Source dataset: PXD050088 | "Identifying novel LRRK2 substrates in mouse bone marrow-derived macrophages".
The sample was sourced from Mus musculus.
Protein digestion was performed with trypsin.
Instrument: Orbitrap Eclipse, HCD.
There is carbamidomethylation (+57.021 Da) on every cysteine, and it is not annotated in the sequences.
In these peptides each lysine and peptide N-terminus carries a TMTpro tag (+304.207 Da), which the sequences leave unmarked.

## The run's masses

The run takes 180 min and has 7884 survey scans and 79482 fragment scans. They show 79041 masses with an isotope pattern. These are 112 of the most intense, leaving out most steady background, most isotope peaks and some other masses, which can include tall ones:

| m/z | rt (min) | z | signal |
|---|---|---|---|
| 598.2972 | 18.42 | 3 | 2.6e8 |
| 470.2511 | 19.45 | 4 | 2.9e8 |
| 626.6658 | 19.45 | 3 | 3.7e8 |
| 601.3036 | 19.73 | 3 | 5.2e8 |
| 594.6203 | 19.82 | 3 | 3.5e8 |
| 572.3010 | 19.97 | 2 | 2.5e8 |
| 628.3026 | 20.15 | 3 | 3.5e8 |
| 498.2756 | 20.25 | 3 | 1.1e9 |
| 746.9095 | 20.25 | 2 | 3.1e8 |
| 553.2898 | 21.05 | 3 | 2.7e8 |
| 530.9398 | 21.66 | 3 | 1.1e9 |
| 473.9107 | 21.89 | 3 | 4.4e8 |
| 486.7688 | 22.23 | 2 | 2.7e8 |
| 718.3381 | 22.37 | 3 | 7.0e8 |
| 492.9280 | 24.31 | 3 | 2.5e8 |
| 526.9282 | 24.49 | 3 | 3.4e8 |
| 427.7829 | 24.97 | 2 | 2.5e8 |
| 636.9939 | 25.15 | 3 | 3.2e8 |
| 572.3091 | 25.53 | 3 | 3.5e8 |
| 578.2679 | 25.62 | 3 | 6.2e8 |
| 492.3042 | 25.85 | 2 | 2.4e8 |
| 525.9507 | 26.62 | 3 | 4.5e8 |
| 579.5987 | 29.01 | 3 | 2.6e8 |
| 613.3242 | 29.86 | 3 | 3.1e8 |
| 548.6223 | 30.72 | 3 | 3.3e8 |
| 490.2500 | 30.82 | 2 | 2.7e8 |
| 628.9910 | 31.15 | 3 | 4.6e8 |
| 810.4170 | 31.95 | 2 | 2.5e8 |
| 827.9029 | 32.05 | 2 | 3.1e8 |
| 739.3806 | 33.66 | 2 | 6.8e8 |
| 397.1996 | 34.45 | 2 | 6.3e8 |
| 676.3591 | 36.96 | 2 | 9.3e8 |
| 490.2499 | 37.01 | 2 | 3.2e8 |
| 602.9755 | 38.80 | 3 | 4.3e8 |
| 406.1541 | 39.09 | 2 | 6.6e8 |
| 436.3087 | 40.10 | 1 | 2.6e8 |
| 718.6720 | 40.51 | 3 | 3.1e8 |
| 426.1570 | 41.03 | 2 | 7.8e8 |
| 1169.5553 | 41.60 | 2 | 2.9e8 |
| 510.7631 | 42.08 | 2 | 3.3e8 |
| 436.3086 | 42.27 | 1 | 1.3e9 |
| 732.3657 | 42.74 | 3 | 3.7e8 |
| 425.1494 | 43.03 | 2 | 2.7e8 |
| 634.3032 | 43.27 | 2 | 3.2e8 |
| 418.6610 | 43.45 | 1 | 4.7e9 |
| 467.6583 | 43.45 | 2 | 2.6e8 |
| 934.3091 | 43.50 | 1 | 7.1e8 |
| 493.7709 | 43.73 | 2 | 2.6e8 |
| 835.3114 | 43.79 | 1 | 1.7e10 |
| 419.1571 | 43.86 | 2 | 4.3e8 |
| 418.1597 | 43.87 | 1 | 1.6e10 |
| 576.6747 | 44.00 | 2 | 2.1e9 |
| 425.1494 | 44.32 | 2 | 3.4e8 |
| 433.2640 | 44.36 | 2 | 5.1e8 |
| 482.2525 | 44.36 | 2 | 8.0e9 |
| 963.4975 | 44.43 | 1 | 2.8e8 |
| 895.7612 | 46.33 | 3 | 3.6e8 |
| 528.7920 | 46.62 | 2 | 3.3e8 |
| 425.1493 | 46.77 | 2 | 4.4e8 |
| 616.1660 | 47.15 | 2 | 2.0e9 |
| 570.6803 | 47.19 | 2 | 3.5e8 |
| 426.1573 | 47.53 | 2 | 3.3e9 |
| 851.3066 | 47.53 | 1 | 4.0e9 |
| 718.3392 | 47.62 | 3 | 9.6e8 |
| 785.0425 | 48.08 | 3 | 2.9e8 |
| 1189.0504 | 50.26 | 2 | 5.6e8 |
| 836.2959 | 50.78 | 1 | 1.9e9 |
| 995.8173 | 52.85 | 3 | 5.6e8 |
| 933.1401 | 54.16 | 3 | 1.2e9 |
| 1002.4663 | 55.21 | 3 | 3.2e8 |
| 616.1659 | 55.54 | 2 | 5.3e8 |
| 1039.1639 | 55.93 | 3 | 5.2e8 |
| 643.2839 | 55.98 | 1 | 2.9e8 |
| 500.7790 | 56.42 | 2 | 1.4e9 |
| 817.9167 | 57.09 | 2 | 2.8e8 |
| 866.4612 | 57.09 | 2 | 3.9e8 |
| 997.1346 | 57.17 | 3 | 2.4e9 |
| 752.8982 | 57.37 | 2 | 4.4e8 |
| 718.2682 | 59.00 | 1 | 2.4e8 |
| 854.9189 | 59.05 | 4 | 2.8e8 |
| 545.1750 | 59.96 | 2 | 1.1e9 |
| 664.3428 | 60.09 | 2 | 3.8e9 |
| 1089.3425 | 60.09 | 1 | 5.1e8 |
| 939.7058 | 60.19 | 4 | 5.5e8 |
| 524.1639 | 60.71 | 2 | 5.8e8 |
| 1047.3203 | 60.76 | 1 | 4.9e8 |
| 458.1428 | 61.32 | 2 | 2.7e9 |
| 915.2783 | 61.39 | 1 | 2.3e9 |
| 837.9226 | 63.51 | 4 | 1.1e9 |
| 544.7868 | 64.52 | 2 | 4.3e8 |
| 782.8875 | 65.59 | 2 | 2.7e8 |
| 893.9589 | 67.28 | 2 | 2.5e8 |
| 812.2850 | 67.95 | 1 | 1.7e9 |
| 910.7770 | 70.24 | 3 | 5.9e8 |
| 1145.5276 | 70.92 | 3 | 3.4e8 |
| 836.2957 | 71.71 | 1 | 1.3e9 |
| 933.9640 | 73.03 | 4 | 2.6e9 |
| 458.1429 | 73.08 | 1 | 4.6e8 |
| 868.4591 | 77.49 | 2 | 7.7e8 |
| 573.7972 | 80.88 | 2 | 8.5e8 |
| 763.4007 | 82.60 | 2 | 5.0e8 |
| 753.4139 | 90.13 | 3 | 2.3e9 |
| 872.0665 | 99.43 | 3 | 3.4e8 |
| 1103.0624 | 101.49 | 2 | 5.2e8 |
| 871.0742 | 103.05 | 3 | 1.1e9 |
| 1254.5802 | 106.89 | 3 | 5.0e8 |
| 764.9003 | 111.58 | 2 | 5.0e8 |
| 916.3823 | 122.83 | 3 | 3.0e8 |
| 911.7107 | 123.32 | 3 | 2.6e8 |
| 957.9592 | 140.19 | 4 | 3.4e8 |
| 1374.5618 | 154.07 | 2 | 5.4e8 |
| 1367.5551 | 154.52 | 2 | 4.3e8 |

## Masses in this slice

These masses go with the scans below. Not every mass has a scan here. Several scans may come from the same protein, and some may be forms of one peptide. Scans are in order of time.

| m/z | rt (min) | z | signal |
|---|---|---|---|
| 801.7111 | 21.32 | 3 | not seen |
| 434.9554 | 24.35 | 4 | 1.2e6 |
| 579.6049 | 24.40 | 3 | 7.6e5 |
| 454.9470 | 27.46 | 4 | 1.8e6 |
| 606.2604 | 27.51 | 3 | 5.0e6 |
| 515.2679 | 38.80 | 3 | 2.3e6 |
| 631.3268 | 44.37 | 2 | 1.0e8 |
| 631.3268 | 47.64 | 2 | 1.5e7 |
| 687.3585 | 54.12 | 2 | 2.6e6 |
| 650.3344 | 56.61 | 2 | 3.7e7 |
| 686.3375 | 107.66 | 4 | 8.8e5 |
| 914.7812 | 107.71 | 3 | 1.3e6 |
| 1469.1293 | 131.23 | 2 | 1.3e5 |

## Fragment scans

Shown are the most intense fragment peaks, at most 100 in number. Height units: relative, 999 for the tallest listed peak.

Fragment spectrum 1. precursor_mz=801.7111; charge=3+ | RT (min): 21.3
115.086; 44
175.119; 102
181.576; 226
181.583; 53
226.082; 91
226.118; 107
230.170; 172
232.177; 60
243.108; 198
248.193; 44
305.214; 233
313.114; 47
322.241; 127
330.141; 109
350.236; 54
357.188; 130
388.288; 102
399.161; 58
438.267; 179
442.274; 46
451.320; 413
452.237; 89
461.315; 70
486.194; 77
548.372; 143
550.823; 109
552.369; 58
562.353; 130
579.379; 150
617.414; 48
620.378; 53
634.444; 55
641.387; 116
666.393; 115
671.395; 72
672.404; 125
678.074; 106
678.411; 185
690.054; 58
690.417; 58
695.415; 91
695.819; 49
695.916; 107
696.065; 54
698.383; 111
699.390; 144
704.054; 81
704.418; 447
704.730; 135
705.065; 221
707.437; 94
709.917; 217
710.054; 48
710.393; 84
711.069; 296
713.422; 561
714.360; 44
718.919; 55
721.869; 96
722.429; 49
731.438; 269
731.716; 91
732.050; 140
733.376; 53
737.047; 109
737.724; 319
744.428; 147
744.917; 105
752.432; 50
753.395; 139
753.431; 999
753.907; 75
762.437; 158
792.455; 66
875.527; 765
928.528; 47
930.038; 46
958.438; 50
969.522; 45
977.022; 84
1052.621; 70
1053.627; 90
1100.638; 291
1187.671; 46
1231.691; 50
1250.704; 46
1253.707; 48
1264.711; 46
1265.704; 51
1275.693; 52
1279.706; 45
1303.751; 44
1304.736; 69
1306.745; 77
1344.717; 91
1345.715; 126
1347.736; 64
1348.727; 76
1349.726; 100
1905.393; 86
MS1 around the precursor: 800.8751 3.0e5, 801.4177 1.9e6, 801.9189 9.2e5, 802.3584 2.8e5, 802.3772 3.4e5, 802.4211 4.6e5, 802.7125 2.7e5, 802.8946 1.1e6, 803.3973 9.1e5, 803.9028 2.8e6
What each peak is: nothing assigned
Proposed peptide: no peptide assigned

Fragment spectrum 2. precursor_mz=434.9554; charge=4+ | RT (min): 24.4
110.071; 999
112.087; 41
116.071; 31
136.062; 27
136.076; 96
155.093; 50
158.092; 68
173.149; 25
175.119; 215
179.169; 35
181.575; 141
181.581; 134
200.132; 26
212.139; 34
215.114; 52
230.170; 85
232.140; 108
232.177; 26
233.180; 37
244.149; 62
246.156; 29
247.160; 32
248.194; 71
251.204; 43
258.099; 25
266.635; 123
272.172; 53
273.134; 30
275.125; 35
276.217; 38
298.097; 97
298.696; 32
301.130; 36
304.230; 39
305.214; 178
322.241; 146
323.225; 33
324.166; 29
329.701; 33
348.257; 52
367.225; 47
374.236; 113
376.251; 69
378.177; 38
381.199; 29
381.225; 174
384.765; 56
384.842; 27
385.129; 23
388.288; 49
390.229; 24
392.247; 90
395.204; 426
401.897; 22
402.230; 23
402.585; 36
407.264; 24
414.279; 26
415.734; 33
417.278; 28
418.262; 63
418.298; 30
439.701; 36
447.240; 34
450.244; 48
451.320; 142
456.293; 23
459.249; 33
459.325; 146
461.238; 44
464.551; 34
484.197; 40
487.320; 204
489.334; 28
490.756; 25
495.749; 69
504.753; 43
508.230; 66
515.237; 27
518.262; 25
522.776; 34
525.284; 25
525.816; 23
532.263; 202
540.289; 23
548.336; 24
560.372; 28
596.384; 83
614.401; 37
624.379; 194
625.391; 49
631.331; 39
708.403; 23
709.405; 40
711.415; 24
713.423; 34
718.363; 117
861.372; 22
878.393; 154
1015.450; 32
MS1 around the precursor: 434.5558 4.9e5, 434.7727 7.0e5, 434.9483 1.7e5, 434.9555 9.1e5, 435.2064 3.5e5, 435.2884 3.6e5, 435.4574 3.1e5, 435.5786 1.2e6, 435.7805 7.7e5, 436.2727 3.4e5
What each peak is: 110.071 imm. H | 112.087 imm. R-NH3 | 136.076 imm. Y | 158.092 y1-NH3 | 175.119 y1 | 215.114 y2-NH3 | 232.140 y2 | 266.635 y4^2 | 273.134 internal HY-CO | 275.125 internal HH | 298.097 internal HC | 301.130 internal HY | 305.214 whole tag | 324.166 internal SVH | 378.177 y3-NH3 | 381.225 b4-H3PO4^2 | 384.842 y9^3 | 385.129 internal HCS | 395.204 y3 | 439.701 y7^2 | 461.238 b5-H3PO4^2 | 484.197 internal HCSV | 487.320 b2-H3PO4 | 504.753 b6-H3PO4^2 | 508.230 y8^2 | 515.237 y4-NH3 | 532.263 y4 | 624.379 b3-H3PO4 | 631.331 y5 | 718.363 y6 | 861.372 y7-NH3 | 878.393 y7 | 1015.450 y8
Proposed peptide: S[Phospho]LHHCSVHYGR
Est. probability: 99%
Runners-up: -
Source protein: Inactive rhomboid protein 2 (Rhbdf2, Q80WQ6)

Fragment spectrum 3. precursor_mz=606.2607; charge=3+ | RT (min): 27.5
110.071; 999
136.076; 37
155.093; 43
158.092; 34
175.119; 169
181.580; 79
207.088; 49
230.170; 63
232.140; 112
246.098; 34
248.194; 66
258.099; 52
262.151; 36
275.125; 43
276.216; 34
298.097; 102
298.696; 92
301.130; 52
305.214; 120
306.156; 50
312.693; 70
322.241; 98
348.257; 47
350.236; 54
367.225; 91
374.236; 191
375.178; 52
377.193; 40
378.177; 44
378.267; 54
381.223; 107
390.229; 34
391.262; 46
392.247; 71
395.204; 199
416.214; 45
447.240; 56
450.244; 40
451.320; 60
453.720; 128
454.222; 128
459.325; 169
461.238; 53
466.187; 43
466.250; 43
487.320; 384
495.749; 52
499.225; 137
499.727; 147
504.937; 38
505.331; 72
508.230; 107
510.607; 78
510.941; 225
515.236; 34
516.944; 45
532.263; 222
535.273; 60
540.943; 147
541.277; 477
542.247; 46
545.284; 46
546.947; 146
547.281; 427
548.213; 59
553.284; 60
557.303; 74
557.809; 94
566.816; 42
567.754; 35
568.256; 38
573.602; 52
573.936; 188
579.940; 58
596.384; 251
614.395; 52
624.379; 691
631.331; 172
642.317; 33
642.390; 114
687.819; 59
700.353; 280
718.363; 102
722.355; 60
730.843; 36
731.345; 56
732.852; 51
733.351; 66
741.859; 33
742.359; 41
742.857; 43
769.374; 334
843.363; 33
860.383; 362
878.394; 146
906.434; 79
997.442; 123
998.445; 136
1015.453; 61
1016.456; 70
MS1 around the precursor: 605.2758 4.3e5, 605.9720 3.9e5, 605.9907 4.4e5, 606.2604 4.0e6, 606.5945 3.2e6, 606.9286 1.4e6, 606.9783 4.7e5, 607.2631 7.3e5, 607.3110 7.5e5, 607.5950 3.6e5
Compared with scan 2, this peptide measures about 79.97 Da heavier. Shared peaks include scan 2's y1, y2, y3, y4 and y5. Shifted by that mass, divided by the ion's charge: that scan's y8^2 to 548.213.
What each peak is: 110.071 imm. H | 136.076 imm. Y | 158.092 y1-NH3 | 175.119 y1 | 232.140 y2 | 305.214 whole tag | 312.693 b3-H3PO4^2 | 377.193 y3-H2O | 378.177 y3-NH3 | 381.223 b4-H3PO4^2 | 395.204 y3 | 461.238 b5-H3PO4^2 | 487.320 b2-H3PO4 | 499.225 y8-H3PO4^2 | 499.727 y8-H3PO4^2 M+1 | 515.236 y4-NH3 | 532.263 y4 | 548.213 y8^2 | 557.303 a2 | 567.754 y9-H3PO4^2 | 568.256 y9-H3PO4^2 M+1 | 573.602 precursor-H3PO4^3 | 624.379 b3-H3PO4 | 631.331 y5 | 700.353 y6-H3PO4 | 722.355 b3 | 860.383 y7-H3PO4 | 997.442 y8-H3PO4 | 998.445 y8-H3PO4 M+1
Proposed peptide: S[Phospho]LHHCS[Phospho]VHYGR
Est. probability: 99%
Runners-up: -
Source protein: Inactive rhomboid protein 2 (Rhbdf2, Q80WQ6)

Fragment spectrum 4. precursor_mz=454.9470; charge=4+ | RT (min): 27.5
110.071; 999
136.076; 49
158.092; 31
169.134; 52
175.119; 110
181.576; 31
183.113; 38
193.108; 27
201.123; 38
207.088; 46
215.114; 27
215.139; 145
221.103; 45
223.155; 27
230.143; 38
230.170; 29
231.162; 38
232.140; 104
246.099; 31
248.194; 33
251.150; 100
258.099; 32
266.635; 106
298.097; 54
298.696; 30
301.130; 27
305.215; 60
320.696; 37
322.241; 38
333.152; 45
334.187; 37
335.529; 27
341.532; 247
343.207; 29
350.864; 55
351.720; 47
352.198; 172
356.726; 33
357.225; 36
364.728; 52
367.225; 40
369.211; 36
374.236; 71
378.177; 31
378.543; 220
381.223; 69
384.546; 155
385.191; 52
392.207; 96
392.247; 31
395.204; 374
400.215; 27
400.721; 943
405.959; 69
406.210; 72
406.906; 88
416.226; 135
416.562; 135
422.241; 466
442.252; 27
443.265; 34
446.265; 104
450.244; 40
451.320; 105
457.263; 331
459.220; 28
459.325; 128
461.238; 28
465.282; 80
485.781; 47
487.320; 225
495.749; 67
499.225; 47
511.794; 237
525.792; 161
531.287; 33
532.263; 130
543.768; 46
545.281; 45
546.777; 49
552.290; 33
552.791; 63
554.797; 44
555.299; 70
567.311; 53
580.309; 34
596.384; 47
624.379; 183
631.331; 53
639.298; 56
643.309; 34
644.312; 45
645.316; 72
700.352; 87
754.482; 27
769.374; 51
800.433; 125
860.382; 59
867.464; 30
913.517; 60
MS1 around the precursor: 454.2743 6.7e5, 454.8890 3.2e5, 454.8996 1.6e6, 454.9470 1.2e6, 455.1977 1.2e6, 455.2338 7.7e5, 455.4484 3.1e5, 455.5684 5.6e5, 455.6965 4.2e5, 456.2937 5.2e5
The same neutral mass as scan 3, in a different charge state and at about the same time. Recurring here: scan 3's y1, y2, y3, y4 and y5.
What each peak is: 110.071 imm. H | 136.076 imm. Y | 158.092 y1-NH3 | 175.119 y1 | 215.114 y2-NH3 | 232.140 y2 | 266.635 y4^2 | 305.215 whole tag | 378.177 y3-NH3 | 381.223 b4-H3PO4^2 | 395.204 y3 | 461.238 b5-H3PO4^2 | 487.320 b2-H3PO4 | 499.225 y8-H3PO4^2 | 532.263 y4 | 624.379 b3-H3PO4 | 631.331 y5 | 700.352 y6-H3PO4 | 860.382 y7-H3PO4
Proposed peptide: S[Phospho]LHHCS[Phospho]VHYGR
Est. probability: 99%
Runners-up: -
Source protein: Inactive rhomboid protein 2 (Rhbdf2, Q80WQ6)

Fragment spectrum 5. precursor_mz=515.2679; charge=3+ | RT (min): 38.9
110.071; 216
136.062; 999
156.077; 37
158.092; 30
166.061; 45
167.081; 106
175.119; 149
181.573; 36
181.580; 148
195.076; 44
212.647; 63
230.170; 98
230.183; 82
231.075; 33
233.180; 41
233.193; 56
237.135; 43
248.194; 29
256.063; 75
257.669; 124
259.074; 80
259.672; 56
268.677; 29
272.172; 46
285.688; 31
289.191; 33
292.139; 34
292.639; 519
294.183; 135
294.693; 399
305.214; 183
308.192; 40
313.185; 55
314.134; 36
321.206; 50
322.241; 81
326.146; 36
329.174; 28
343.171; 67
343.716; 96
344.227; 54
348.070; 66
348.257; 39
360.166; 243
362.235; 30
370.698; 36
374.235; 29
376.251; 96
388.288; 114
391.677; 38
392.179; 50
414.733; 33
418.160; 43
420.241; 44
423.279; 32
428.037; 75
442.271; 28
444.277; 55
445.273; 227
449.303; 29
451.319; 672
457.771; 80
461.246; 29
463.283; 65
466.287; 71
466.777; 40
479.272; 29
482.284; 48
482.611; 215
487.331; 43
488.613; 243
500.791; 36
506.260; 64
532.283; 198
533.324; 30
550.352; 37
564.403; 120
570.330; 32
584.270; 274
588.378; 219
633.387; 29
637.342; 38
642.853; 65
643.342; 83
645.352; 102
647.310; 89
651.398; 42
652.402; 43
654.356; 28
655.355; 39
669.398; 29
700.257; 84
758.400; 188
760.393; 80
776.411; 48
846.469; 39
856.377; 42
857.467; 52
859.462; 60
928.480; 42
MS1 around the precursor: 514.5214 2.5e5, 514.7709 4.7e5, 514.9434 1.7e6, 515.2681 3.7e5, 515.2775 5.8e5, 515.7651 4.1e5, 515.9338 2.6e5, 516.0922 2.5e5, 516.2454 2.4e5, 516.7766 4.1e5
What each peak is: 158.092 y1-NH3 | 175.119 y1 | 259.672 b2^2 | 294.183 b3-H3PO4^2 | 305.214 whole tag | 343.171 b3^2 | 343.716 b4-H3PO4^2 | 362.235 b1 | 457.771 b6-H3PO4^2 | 461.246 y4 | 482.611 precursor-H3PO4^3 | 532.283 y5 | 647.310 y6 | 760.393 y7 | 859.462 y8 | 928.480 y9-H3PO4
Proposed peptide: GRS[Phospho]VLDATGQR
Est. probability: 90%
Runners-up: -
Source protein: Inactive rhomboid protein 2 (Rhbdf2, Q80WQ6)

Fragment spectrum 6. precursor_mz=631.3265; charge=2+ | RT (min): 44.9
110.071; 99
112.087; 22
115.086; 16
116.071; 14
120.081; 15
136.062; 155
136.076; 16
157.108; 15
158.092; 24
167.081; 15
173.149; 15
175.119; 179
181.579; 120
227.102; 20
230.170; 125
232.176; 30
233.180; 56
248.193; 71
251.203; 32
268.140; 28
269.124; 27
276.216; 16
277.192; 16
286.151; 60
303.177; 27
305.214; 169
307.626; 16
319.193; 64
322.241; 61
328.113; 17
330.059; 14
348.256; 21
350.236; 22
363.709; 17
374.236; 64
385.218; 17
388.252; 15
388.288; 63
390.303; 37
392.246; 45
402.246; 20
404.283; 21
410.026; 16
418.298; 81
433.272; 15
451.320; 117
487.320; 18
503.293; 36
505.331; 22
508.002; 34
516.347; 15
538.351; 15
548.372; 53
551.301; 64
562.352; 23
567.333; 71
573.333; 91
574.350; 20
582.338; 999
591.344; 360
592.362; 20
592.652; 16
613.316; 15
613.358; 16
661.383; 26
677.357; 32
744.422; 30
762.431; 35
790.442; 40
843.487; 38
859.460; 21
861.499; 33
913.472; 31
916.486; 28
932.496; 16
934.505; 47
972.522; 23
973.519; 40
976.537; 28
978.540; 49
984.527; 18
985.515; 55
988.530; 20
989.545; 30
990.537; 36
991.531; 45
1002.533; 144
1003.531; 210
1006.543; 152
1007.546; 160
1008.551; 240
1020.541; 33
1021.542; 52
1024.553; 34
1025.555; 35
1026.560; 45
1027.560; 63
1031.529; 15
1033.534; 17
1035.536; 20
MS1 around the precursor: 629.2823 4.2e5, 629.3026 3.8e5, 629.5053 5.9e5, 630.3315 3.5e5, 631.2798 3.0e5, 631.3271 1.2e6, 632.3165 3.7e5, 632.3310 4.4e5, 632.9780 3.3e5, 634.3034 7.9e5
What each peak is: 112.087 imm. R-NH3 | 157.108 y1-H2O | 158.092 y1-NH3 | 175.119 y1 | 286.151 y2-NH3 | 303.177 y2 | 305.214 whole tag | 385.218 y3-NH3 | 392.246 b1 | 402.246 y3 | 487.320 b2-H2O | 503.293 y4 | 505.331 b2 | 574.350 b3-H2O | 582.338 precursor-H3PO4^2 | 592.362 b3 | 661.383 b4-H3PO4 | 762.431 b5-H3PO4 | 861.499 b6-H3PO4
Proposed peptide: SISS[Phospho]TVQR
Est. probability: 60%
Runners-up: S[Phospho]ISSTVQR [30%]; SIS[Phospho]STVQR [10%]
The doubt is over which residue is modified.
Source protein: Inactive rhomboid protein 2 (Rhbdf2, Q80WQ6)

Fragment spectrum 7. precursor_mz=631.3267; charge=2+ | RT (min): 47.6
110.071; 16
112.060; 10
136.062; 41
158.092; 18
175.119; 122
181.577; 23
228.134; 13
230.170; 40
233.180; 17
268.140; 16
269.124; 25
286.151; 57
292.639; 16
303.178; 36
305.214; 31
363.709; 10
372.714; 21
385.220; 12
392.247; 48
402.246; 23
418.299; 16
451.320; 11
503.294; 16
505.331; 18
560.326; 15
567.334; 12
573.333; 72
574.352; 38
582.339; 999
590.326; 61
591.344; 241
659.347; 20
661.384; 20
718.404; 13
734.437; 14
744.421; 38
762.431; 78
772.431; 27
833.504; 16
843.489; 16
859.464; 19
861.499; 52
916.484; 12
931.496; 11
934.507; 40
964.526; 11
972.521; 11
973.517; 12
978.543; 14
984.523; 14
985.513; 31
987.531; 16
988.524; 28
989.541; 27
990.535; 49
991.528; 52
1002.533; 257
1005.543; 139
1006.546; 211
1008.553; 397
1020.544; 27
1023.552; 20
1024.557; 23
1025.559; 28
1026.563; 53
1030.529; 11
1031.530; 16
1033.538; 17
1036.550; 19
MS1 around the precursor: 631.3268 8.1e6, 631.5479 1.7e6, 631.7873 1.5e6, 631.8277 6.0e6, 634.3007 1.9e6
What each peak is: 158.092 y1-NH3 | 175.119 y1 | 228.134 internal VQ | 286.151 y2-NH3 | 303.178 y2 | 305.214 whole tag | 385.220 y3-NH3 | 392.247 b1 | 402.246 y3 | 503.294 y4 | 505.331 b2 | 574.352 b3-H3PO4 | 582.339 precursor-H3PO4^2 | 590.326 y5 | 659.347 y6-H3PO4 | 661.384 b4-H3PO4 | 762.431 b5-H3PO4 | 772.431 y7-H3PO4 | 861.499 b6-H3PO4
Proposed peptide: SIS[Phospho]STVQR
Est. probability: 98%
Runners-up: -
Source protein: Inactive rhomboid protein 2 (Rhbdf2, Q80WQ6)

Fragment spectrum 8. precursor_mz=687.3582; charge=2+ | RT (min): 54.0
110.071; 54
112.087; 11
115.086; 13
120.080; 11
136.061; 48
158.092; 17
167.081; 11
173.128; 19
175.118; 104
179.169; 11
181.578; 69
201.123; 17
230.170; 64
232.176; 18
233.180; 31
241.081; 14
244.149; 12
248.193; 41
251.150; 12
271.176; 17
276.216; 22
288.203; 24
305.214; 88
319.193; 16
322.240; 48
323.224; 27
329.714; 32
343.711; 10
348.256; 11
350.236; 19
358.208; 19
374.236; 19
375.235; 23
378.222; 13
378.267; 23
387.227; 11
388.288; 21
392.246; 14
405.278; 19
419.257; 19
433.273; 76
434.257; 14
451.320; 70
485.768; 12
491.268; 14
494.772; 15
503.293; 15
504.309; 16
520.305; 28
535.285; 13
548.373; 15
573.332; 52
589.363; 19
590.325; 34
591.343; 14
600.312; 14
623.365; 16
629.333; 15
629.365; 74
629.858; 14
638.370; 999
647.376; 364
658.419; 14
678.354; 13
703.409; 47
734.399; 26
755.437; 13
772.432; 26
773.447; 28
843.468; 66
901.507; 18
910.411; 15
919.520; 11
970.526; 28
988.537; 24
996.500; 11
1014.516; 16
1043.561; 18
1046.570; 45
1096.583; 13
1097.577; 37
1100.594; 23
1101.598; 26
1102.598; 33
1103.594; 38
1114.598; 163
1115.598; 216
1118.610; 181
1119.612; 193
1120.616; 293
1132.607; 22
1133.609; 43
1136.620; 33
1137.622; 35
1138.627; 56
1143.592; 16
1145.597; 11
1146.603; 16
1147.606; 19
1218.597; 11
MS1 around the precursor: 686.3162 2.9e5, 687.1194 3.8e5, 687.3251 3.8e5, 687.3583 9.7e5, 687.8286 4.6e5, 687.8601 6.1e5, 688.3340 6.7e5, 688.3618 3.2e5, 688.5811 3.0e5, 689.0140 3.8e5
What each peak is: 112.087 imm. R-NH3 | 158.092 y1-NH3 | 175.118 y1 | 271.176 y2-NH3 | 288.203 y2 | 305.214 whole tag | 358.208 y3-NH3 | 375.235 y3 | 405.278 a1 | 433.273 b1 | 503.293 y4 | 504.309 b2 | 573.332 b3-H3PO4 | 590.325 y5 | 638.370 precursor-H3PO4^2 | 678.354 precursor-H2O^2 | 703.409 y6 | 772.432 y7-H3PO4 | 773.447 b5-H3PO4 | 843.468 y8-H3PO4 | 901.507 b6-H3PO4 | 988.537 b7-H3PO4
Proposed peptide: QAS[Phospho]LSQSIR
Est. probability: 99%
Runners-up: -
Source protein: Inactive rhomboid protein 2 (Rhbdf2, Q80WQ6)

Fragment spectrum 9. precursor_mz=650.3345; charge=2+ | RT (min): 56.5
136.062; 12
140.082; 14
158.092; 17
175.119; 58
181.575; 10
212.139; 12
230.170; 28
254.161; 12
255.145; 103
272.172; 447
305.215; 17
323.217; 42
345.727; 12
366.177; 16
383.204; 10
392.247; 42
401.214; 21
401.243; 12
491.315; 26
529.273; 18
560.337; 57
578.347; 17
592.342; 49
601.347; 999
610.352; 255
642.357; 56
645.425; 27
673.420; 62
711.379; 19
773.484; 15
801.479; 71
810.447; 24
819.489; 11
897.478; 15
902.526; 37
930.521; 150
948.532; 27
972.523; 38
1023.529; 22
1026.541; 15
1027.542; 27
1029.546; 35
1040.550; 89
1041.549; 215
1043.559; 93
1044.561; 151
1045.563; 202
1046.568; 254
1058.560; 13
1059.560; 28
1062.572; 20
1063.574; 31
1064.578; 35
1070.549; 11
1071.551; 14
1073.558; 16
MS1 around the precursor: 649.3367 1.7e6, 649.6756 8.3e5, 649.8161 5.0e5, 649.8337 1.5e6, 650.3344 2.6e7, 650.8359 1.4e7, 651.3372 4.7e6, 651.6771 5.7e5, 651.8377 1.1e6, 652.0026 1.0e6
What each peak is: 158.092 y1-NH3 | 175.119 y1 | 254.161 y2-H2O | 255.145 y2-NH3 | 272.172 y2 | 305.215 whole tag | 383.204 y3-H2O | 392.247 b1 | 401.214 y3 | 491.315 b2 | 529.273 y4 | 560.337 b3-H3PO4 | 601.347 precursor-H3PO4^2 | 642.357 y5 | 673.420 b4-H3PO4 | 711.379 y6-H3PO4 | 801.479 b5-H3PO4 | 810.447 y7-H3PO4 | 930.521 b6-H3PO4
Proposed peptide: SVS[Phospho]LQEPR
Est. probability: 99%
Runners-up: -
Source protein: Inactive rhomboid protein 2 (Rhbdf2, Q80WQ6)

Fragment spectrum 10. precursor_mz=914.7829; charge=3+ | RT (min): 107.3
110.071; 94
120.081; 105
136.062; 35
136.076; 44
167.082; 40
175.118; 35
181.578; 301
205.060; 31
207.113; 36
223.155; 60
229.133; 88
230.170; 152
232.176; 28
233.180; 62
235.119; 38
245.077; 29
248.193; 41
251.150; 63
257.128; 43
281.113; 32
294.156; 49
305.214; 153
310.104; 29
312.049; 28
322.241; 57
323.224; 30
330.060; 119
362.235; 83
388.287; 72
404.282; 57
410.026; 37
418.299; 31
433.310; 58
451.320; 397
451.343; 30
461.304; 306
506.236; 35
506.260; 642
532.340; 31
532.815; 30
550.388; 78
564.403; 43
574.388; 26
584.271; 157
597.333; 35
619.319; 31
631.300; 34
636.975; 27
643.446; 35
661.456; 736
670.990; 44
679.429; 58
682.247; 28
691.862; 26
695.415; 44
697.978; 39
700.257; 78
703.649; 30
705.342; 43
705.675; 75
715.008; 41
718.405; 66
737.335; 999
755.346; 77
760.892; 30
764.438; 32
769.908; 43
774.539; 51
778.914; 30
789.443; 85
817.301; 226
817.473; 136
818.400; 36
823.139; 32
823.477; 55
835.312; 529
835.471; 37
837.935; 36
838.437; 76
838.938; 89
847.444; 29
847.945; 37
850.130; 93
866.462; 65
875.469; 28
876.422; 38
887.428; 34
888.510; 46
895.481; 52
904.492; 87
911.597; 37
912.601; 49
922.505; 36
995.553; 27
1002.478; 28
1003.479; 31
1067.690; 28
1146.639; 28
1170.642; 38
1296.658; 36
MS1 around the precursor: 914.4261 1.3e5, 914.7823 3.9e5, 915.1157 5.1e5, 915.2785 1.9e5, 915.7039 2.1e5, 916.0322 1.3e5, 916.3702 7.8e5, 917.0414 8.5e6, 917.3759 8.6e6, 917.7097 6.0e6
What each peak is: 110.071 imm. H | 294.156 internal GVH | 305.214 whole tag | 362.235 b1 | 433.310 a2 | 451.320 y1 | 461.304 b2 | 506.236 internal PDGVH | 564.403 y2 | 619.319 internal PDGVHI | 643.446 y3-H2O | 661.456 y3 | 695.415 b4 | 764.438 b5-H3PO4 | 774.539 y4 | 835.471 b6-H3PO4 | 911.597 y5 | 1002.478 b7-H3PO4 | 1003.479 b7-H3PO4 M+1 | 1067.690 y7
Proposed peptide: GVPHS[Phospho]AS[Phospho]PVS[Phospho]PDGVHIPLK
Est. probability: 70%
Runners-up: -
Source protein: Inactive rhomboid protein 2 (Rhbdf2, Q80WQ6), if the peptide is right

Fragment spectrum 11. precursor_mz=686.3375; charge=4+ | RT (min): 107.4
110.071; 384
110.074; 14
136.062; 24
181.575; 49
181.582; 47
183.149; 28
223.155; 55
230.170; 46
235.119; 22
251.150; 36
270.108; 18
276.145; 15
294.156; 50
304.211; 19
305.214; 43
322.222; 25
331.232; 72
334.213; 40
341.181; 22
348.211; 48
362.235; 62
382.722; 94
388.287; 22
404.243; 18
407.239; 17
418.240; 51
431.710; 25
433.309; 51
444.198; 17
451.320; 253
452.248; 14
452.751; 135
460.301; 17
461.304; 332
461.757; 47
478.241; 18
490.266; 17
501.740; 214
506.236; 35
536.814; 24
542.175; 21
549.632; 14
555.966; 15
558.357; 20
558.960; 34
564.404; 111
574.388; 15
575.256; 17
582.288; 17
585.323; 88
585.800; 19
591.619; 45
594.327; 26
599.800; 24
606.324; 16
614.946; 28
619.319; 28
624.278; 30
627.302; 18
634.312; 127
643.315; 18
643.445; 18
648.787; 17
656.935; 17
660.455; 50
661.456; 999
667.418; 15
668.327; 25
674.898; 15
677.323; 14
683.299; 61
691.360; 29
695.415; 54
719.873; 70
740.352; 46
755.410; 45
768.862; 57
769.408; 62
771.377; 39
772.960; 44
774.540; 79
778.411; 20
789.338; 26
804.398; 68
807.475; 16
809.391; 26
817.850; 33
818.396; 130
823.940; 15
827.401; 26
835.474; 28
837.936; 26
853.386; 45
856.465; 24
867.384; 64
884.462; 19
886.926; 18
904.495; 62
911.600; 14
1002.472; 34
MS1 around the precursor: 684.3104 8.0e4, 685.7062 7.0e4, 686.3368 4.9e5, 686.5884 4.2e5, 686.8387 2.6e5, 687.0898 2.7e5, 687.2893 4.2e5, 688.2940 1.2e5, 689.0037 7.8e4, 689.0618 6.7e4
What each peak is: 110.071 imm. H | 223.155 internal HI-CO | 235.119 internal PH | 251.150 internal HI | 270.108 internal PDG | 294.156 internal GVH | 305.214 whole tag | 331.232 y3^2 | 348.211 b4^2 | 362.235 b1 | 382.722 b5-H3PO4^2 | 407.239 internal GVHI | 418.240 b6-H3PO4^2 | 431.710 b5^2 | 433.309 a2 | 451.320 y1 | 461.304 b2 | 501.740 b7-H3PO4^2 | 506.236 internal PDGVH | 558.357 b3 | 564.404 y2 | 599.800 b9-H3PO4^2 | 619.319 internal PDGVHI | 643.445 y3-H2O | 648.787 b9^2 | 656.935 b15^3 | 661.456 y3 | 667.418 a4 | 674.898 y10-H3PO4^2 | 695.415 b4 | 772.960 y12-H3PO4^2 | 774.540 y4 | 789.338 b12-H3PO4^2 | 817.850 b13-H3PO4^2 | 835.474 b6-H3PO4 | 856.465 y13-H3PO4^2 | 867.384 b14-H3PO4^2 | 911.600 y5 | 1002.472 b7-H3PO4
Proposed peptide: GVPHS[Phospho]AS[Phospho]PVS[Phospho]PDGVHIPLK
Est. probability: 99%
Runners-up: -
Source protein: Inactive rhomboid protein 2 (Rhbdf2, Q80WQ6)

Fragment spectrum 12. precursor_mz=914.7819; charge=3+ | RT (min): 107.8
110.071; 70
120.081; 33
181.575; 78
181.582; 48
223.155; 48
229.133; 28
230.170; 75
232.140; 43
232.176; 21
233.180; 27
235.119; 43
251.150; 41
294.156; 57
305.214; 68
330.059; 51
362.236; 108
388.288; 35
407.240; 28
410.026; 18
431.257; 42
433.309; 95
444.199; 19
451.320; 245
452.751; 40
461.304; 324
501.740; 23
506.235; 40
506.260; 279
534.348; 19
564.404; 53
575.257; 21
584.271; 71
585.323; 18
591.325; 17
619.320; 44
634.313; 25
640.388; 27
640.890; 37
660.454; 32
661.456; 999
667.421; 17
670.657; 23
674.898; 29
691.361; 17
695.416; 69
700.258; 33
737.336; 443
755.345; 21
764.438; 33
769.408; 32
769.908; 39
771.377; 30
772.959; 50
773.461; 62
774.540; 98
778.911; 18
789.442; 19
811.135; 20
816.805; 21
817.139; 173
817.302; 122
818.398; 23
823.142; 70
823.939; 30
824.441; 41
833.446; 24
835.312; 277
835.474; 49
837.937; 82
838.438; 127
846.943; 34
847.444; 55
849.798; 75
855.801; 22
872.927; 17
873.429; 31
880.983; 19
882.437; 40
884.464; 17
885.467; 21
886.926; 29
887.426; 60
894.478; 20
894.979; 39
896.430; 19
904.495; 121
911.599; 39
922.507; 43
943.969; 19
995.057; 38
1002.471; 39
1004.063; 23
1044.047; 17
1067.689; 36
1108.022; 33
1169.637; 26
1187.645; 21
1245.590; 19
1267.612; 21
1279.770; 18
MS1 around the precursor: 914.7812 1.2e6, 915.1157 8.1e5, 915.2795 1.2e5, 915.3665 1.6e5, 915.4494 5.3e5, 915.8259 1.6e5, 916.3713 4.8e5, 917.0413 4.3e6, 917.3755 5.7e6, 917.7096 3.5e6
The same neutral mass as scan 11, in a different charge state and at about the same time. Shared peaks include that scan's b1, b2, b4, y1, y2, y3, y4 and y5.
What each peak is: 110.071 imm. H | 294.156 internal GVH | 305.214 whole tag | 362.236 b1 | 407.240 internal GVHI | 433.309 a2 | 451.320 y1 | 461.304 b2 | 501.740 b7-H3PO4^2 | 506.235 internal PDGVH | 534.348 y7^2 | 564.404 y2 | 619.320 internal PDGVHI | 640.388 y9^2 | 640.890 y9^2 M+1 | 661.456 y3 | 667.421 a4 | 674.898 y10-H3PO4^2 | 695.416 b4 | 764.438 b5-H3PO4 | 772.959 y12-H3PO4^2 | 773.461 y12-H3PO4^2 M+1 | 774.540 y4 | 835.474 b6-H3PO4 | 911.599 y5 | 1002.471 b7-H3PO4 | 1067.689 y7 | 1279.770 y9
Proposed peptide: GVPHS[Phospho]AS[Phospho]PVS[Phospho]PDGVHIPLK
Est. probability: 98%
Runners-up: -
Source protein: Inactive rhomboid protein 2 (Rhbdf2, Q80WQ6)

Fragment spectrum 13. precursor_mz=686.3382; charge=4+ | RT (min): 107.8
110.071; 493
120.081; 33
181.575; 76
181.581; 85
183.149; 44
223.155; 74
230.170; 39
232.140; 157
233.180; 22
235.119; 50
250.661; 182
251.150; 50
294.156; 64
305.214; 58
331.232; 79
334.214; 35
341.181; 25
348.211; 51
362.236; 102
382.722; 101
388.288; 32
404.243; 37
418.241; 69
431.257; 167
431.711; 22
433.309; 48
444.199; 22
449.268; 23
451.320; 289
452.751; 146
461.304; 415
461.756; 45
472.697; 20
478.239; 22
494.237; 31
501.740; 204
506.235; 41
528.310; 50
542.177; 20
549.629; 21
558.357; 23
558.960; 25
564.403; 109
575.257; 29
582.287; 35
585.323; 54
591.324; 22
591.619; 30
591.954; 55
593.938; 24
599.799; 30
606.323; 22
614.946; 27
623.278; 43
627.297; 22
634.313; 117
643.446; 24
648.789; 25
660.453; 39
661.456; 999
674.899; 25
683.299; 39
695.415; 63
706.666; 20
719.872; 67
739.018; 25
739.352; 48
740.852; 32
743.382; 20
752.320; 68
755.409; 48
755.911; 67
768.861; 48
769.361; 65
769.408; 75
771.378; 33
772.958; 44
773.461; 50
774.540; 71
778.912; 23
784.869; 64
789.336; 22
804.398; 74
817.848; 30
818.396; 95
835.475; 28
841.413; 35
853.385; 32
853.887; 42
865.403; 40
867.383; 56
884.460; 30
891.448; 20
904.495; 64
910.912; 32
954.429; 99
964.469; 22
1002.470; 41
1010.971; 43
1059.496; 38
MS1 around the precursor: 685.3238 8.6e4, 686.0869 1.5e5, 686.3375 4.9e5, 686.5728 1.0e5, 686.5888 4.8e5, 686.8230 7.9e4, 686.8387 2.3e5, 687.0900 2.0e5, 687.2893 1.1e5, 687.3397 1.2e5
Same neutral mass as scan 12, in a different charge state and at about the same time. Shared peaks include that scan's b1, b2, b4, y1, y2, y3 and y4.
What each peak is: 110.071 imm. H | 223.155 internal HI-CO | 235.119 internal PH | 251.150 internal HI | 294.156 internal GVH | 305.214 whole tag | 331.232 y3^2 | 348.211 b4^2 | 362.236 b1 | 382.722 b5-H3PO4^2 | 418.241 b6-H3PO4^2 | 431.711 b5^2 | 433.309 a2 | 451.320 y1 | 461.304 b2 | 501.740 b7-H3PO4^2 | 506.235 internal PDGVH | 558.357 b3 | 564.403 y2 | 599.799 b9-H3PO4^2 | 643.446 y3-H2O | 648.789 b9^2 | 661.456 y3 | 674.899 y10-H3PO4^2 | 695.415 b4 | 772.958 y12-H3PO4^2 | 773.461 y12-H3PO4^2 M+1 | 774.540 y4 | 789.336 b12-H3PO4^2 | 817.848 b13-H3PO4^2 | 835.475 b6-H3PO4 | 867.383 b14-H3PO4^2 | 1002.470 b7-H3PO4
Proposed peptide: GVPHS[Phospho]AS[Phospho]PVS[Phospho]PDGVHIPLK
Est. probability: 99%
Runners-up: -
Source protein: Inactive rhomboid protein 2 (Rhbdf2, Q80WQ6)

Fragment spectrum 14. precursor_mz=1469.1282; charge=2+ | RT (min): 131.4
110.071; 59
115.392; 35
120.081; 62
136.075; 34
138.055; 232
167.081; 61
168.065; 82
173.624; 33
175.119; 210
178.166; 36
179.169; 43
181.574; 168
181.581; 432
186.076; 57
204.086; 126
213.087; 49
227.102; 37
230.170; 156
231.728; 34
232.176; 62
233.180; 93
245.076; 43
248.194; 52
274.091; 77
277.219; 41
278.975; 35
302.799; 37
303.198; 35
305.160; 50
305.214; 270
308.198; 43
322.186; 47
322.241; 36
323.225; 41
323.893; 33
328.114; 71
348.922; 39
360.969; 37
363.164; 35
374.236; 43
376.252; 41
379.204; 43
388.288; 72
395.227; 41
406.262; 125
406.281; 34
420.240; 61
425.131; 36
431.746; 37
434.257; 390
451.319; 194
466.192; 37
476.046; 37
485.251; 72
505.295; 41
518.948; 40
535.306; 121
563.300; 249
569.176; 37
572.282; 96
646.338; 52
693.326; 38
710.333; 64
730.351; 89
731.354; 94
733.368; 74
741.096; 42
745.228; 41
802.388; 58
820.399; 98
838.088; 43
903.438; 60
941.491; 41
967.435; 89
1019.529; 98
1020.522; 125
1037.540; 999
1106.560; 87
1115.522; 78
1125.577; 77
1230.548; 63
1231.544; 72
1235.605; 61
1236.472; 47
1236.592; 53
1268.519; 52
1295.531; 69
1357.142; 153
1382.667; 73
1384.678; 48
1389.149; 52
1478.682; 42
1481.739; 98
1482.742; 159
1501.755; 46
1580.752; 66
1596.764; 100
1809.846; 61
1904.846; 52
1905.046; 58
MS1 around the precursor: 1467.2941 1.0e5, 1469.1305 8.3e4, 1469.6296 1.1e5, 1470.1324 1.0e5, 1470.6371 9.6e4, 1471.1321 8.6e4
What each peak is: 120.081 imm. F | 136.075 imm. Y | 175.119 y1 | 305.160 y2-NH3 | 305.214 whole tag | 308.198 internal PPL | 322.186 y2 | 328.114 internal PDD | 395.227 internal PPLS | 406.262 a1 | 434.257 b1 | 485.251 y3 | 535.306 a2 | 563.300 b2 | 572.282 y4 | 646.338 b3-CH4SO | 710.333 b3 | 730.351 y6 | 733.368 b4-CH4SO | 820.399 b5-CH4SO | 967.435 b6-CH4SO | 1019.529 y9-H2O | 1020.522 y9-NH3 | 1037.540 y9 | 1106.560 y10-H3PO4 | 1235.605 y11-H3PO4 | 1382.667 y12-H3PO4 | 1481.739 y13-H3PO4 | 1482.742 y13-H3PO4 M+1 | 1596.764 y14-H3PO4
Proposed peptide: EEM[Oxidation]SSM[Oxidation]PDDVFES[Phospho]PPLSASYFR
Est. probability: 99%
Runners-up: -
Source protein: Inactive rhomboid protein 2 (Rhbdf2, Q80WQ6)

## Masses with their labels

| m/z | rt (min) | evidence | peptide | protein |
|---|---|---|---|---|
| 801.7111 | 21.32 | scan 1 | no label | - |
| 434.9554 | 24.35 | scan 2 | S[Phospho]LHHCSVHYGR | Rhbdf2 |
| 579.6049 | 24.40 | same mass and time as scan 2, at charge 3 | S[Phospho]LHHCSVHYGR | Rhbdf2 |
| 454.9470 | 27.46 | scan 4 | S[Phospho]LHHCS[Phospho]VHYGR | Rhbdf2 |
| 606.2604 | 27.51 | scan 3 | S[Phospho]LHHCS[Phospho]VHYGR | Rhbdf2 |
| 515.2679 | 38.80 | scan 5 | GRS[Phospho]VLDATGQR | Rhbdf2 |
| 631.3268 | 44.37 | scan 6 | SISS[Phospho]TVQR (site uncertain) | Rhbdf2 |
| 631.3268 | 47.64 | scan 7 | SIS[Phospho]STVQR | Rhbdf2 |
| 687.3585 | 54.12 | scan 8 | QAS[Phospho]LSQSIR | Rhbdf2 |
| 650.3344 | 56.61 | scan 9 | SVS[Phospho]LQEPR | Rhbdf2 |
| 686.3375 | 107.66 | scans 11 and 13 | GVPHS[Phospho]AS[Phospho]PVS[Phospho]PDGVHIPLK | Rhbdf2 |
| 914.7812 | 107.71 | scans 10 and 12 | GVPHS[Phospho]AS[Phospho]PVS[Phospho]PDGVHIPLK | Rhbdf2 |
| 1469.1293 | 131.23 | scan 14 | EEM[Oxidation]SSM[Oxidation]PDDVFES[Phospho]PPLSASYFR | Rhbdf2 |

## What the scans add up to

- Scans 2, 3, 4, 5, 6, 7, 8, 9, 11, 12, 13 and 14: 7 peptides of Inactive rhomboid protein 2 (Rhbdf2, Q80WQ6). These scans cover residues 58-65, 81-89, 113-123, 224-234, 267-307 and 357-364 of its 827 residues. Scan 10 may belong here too.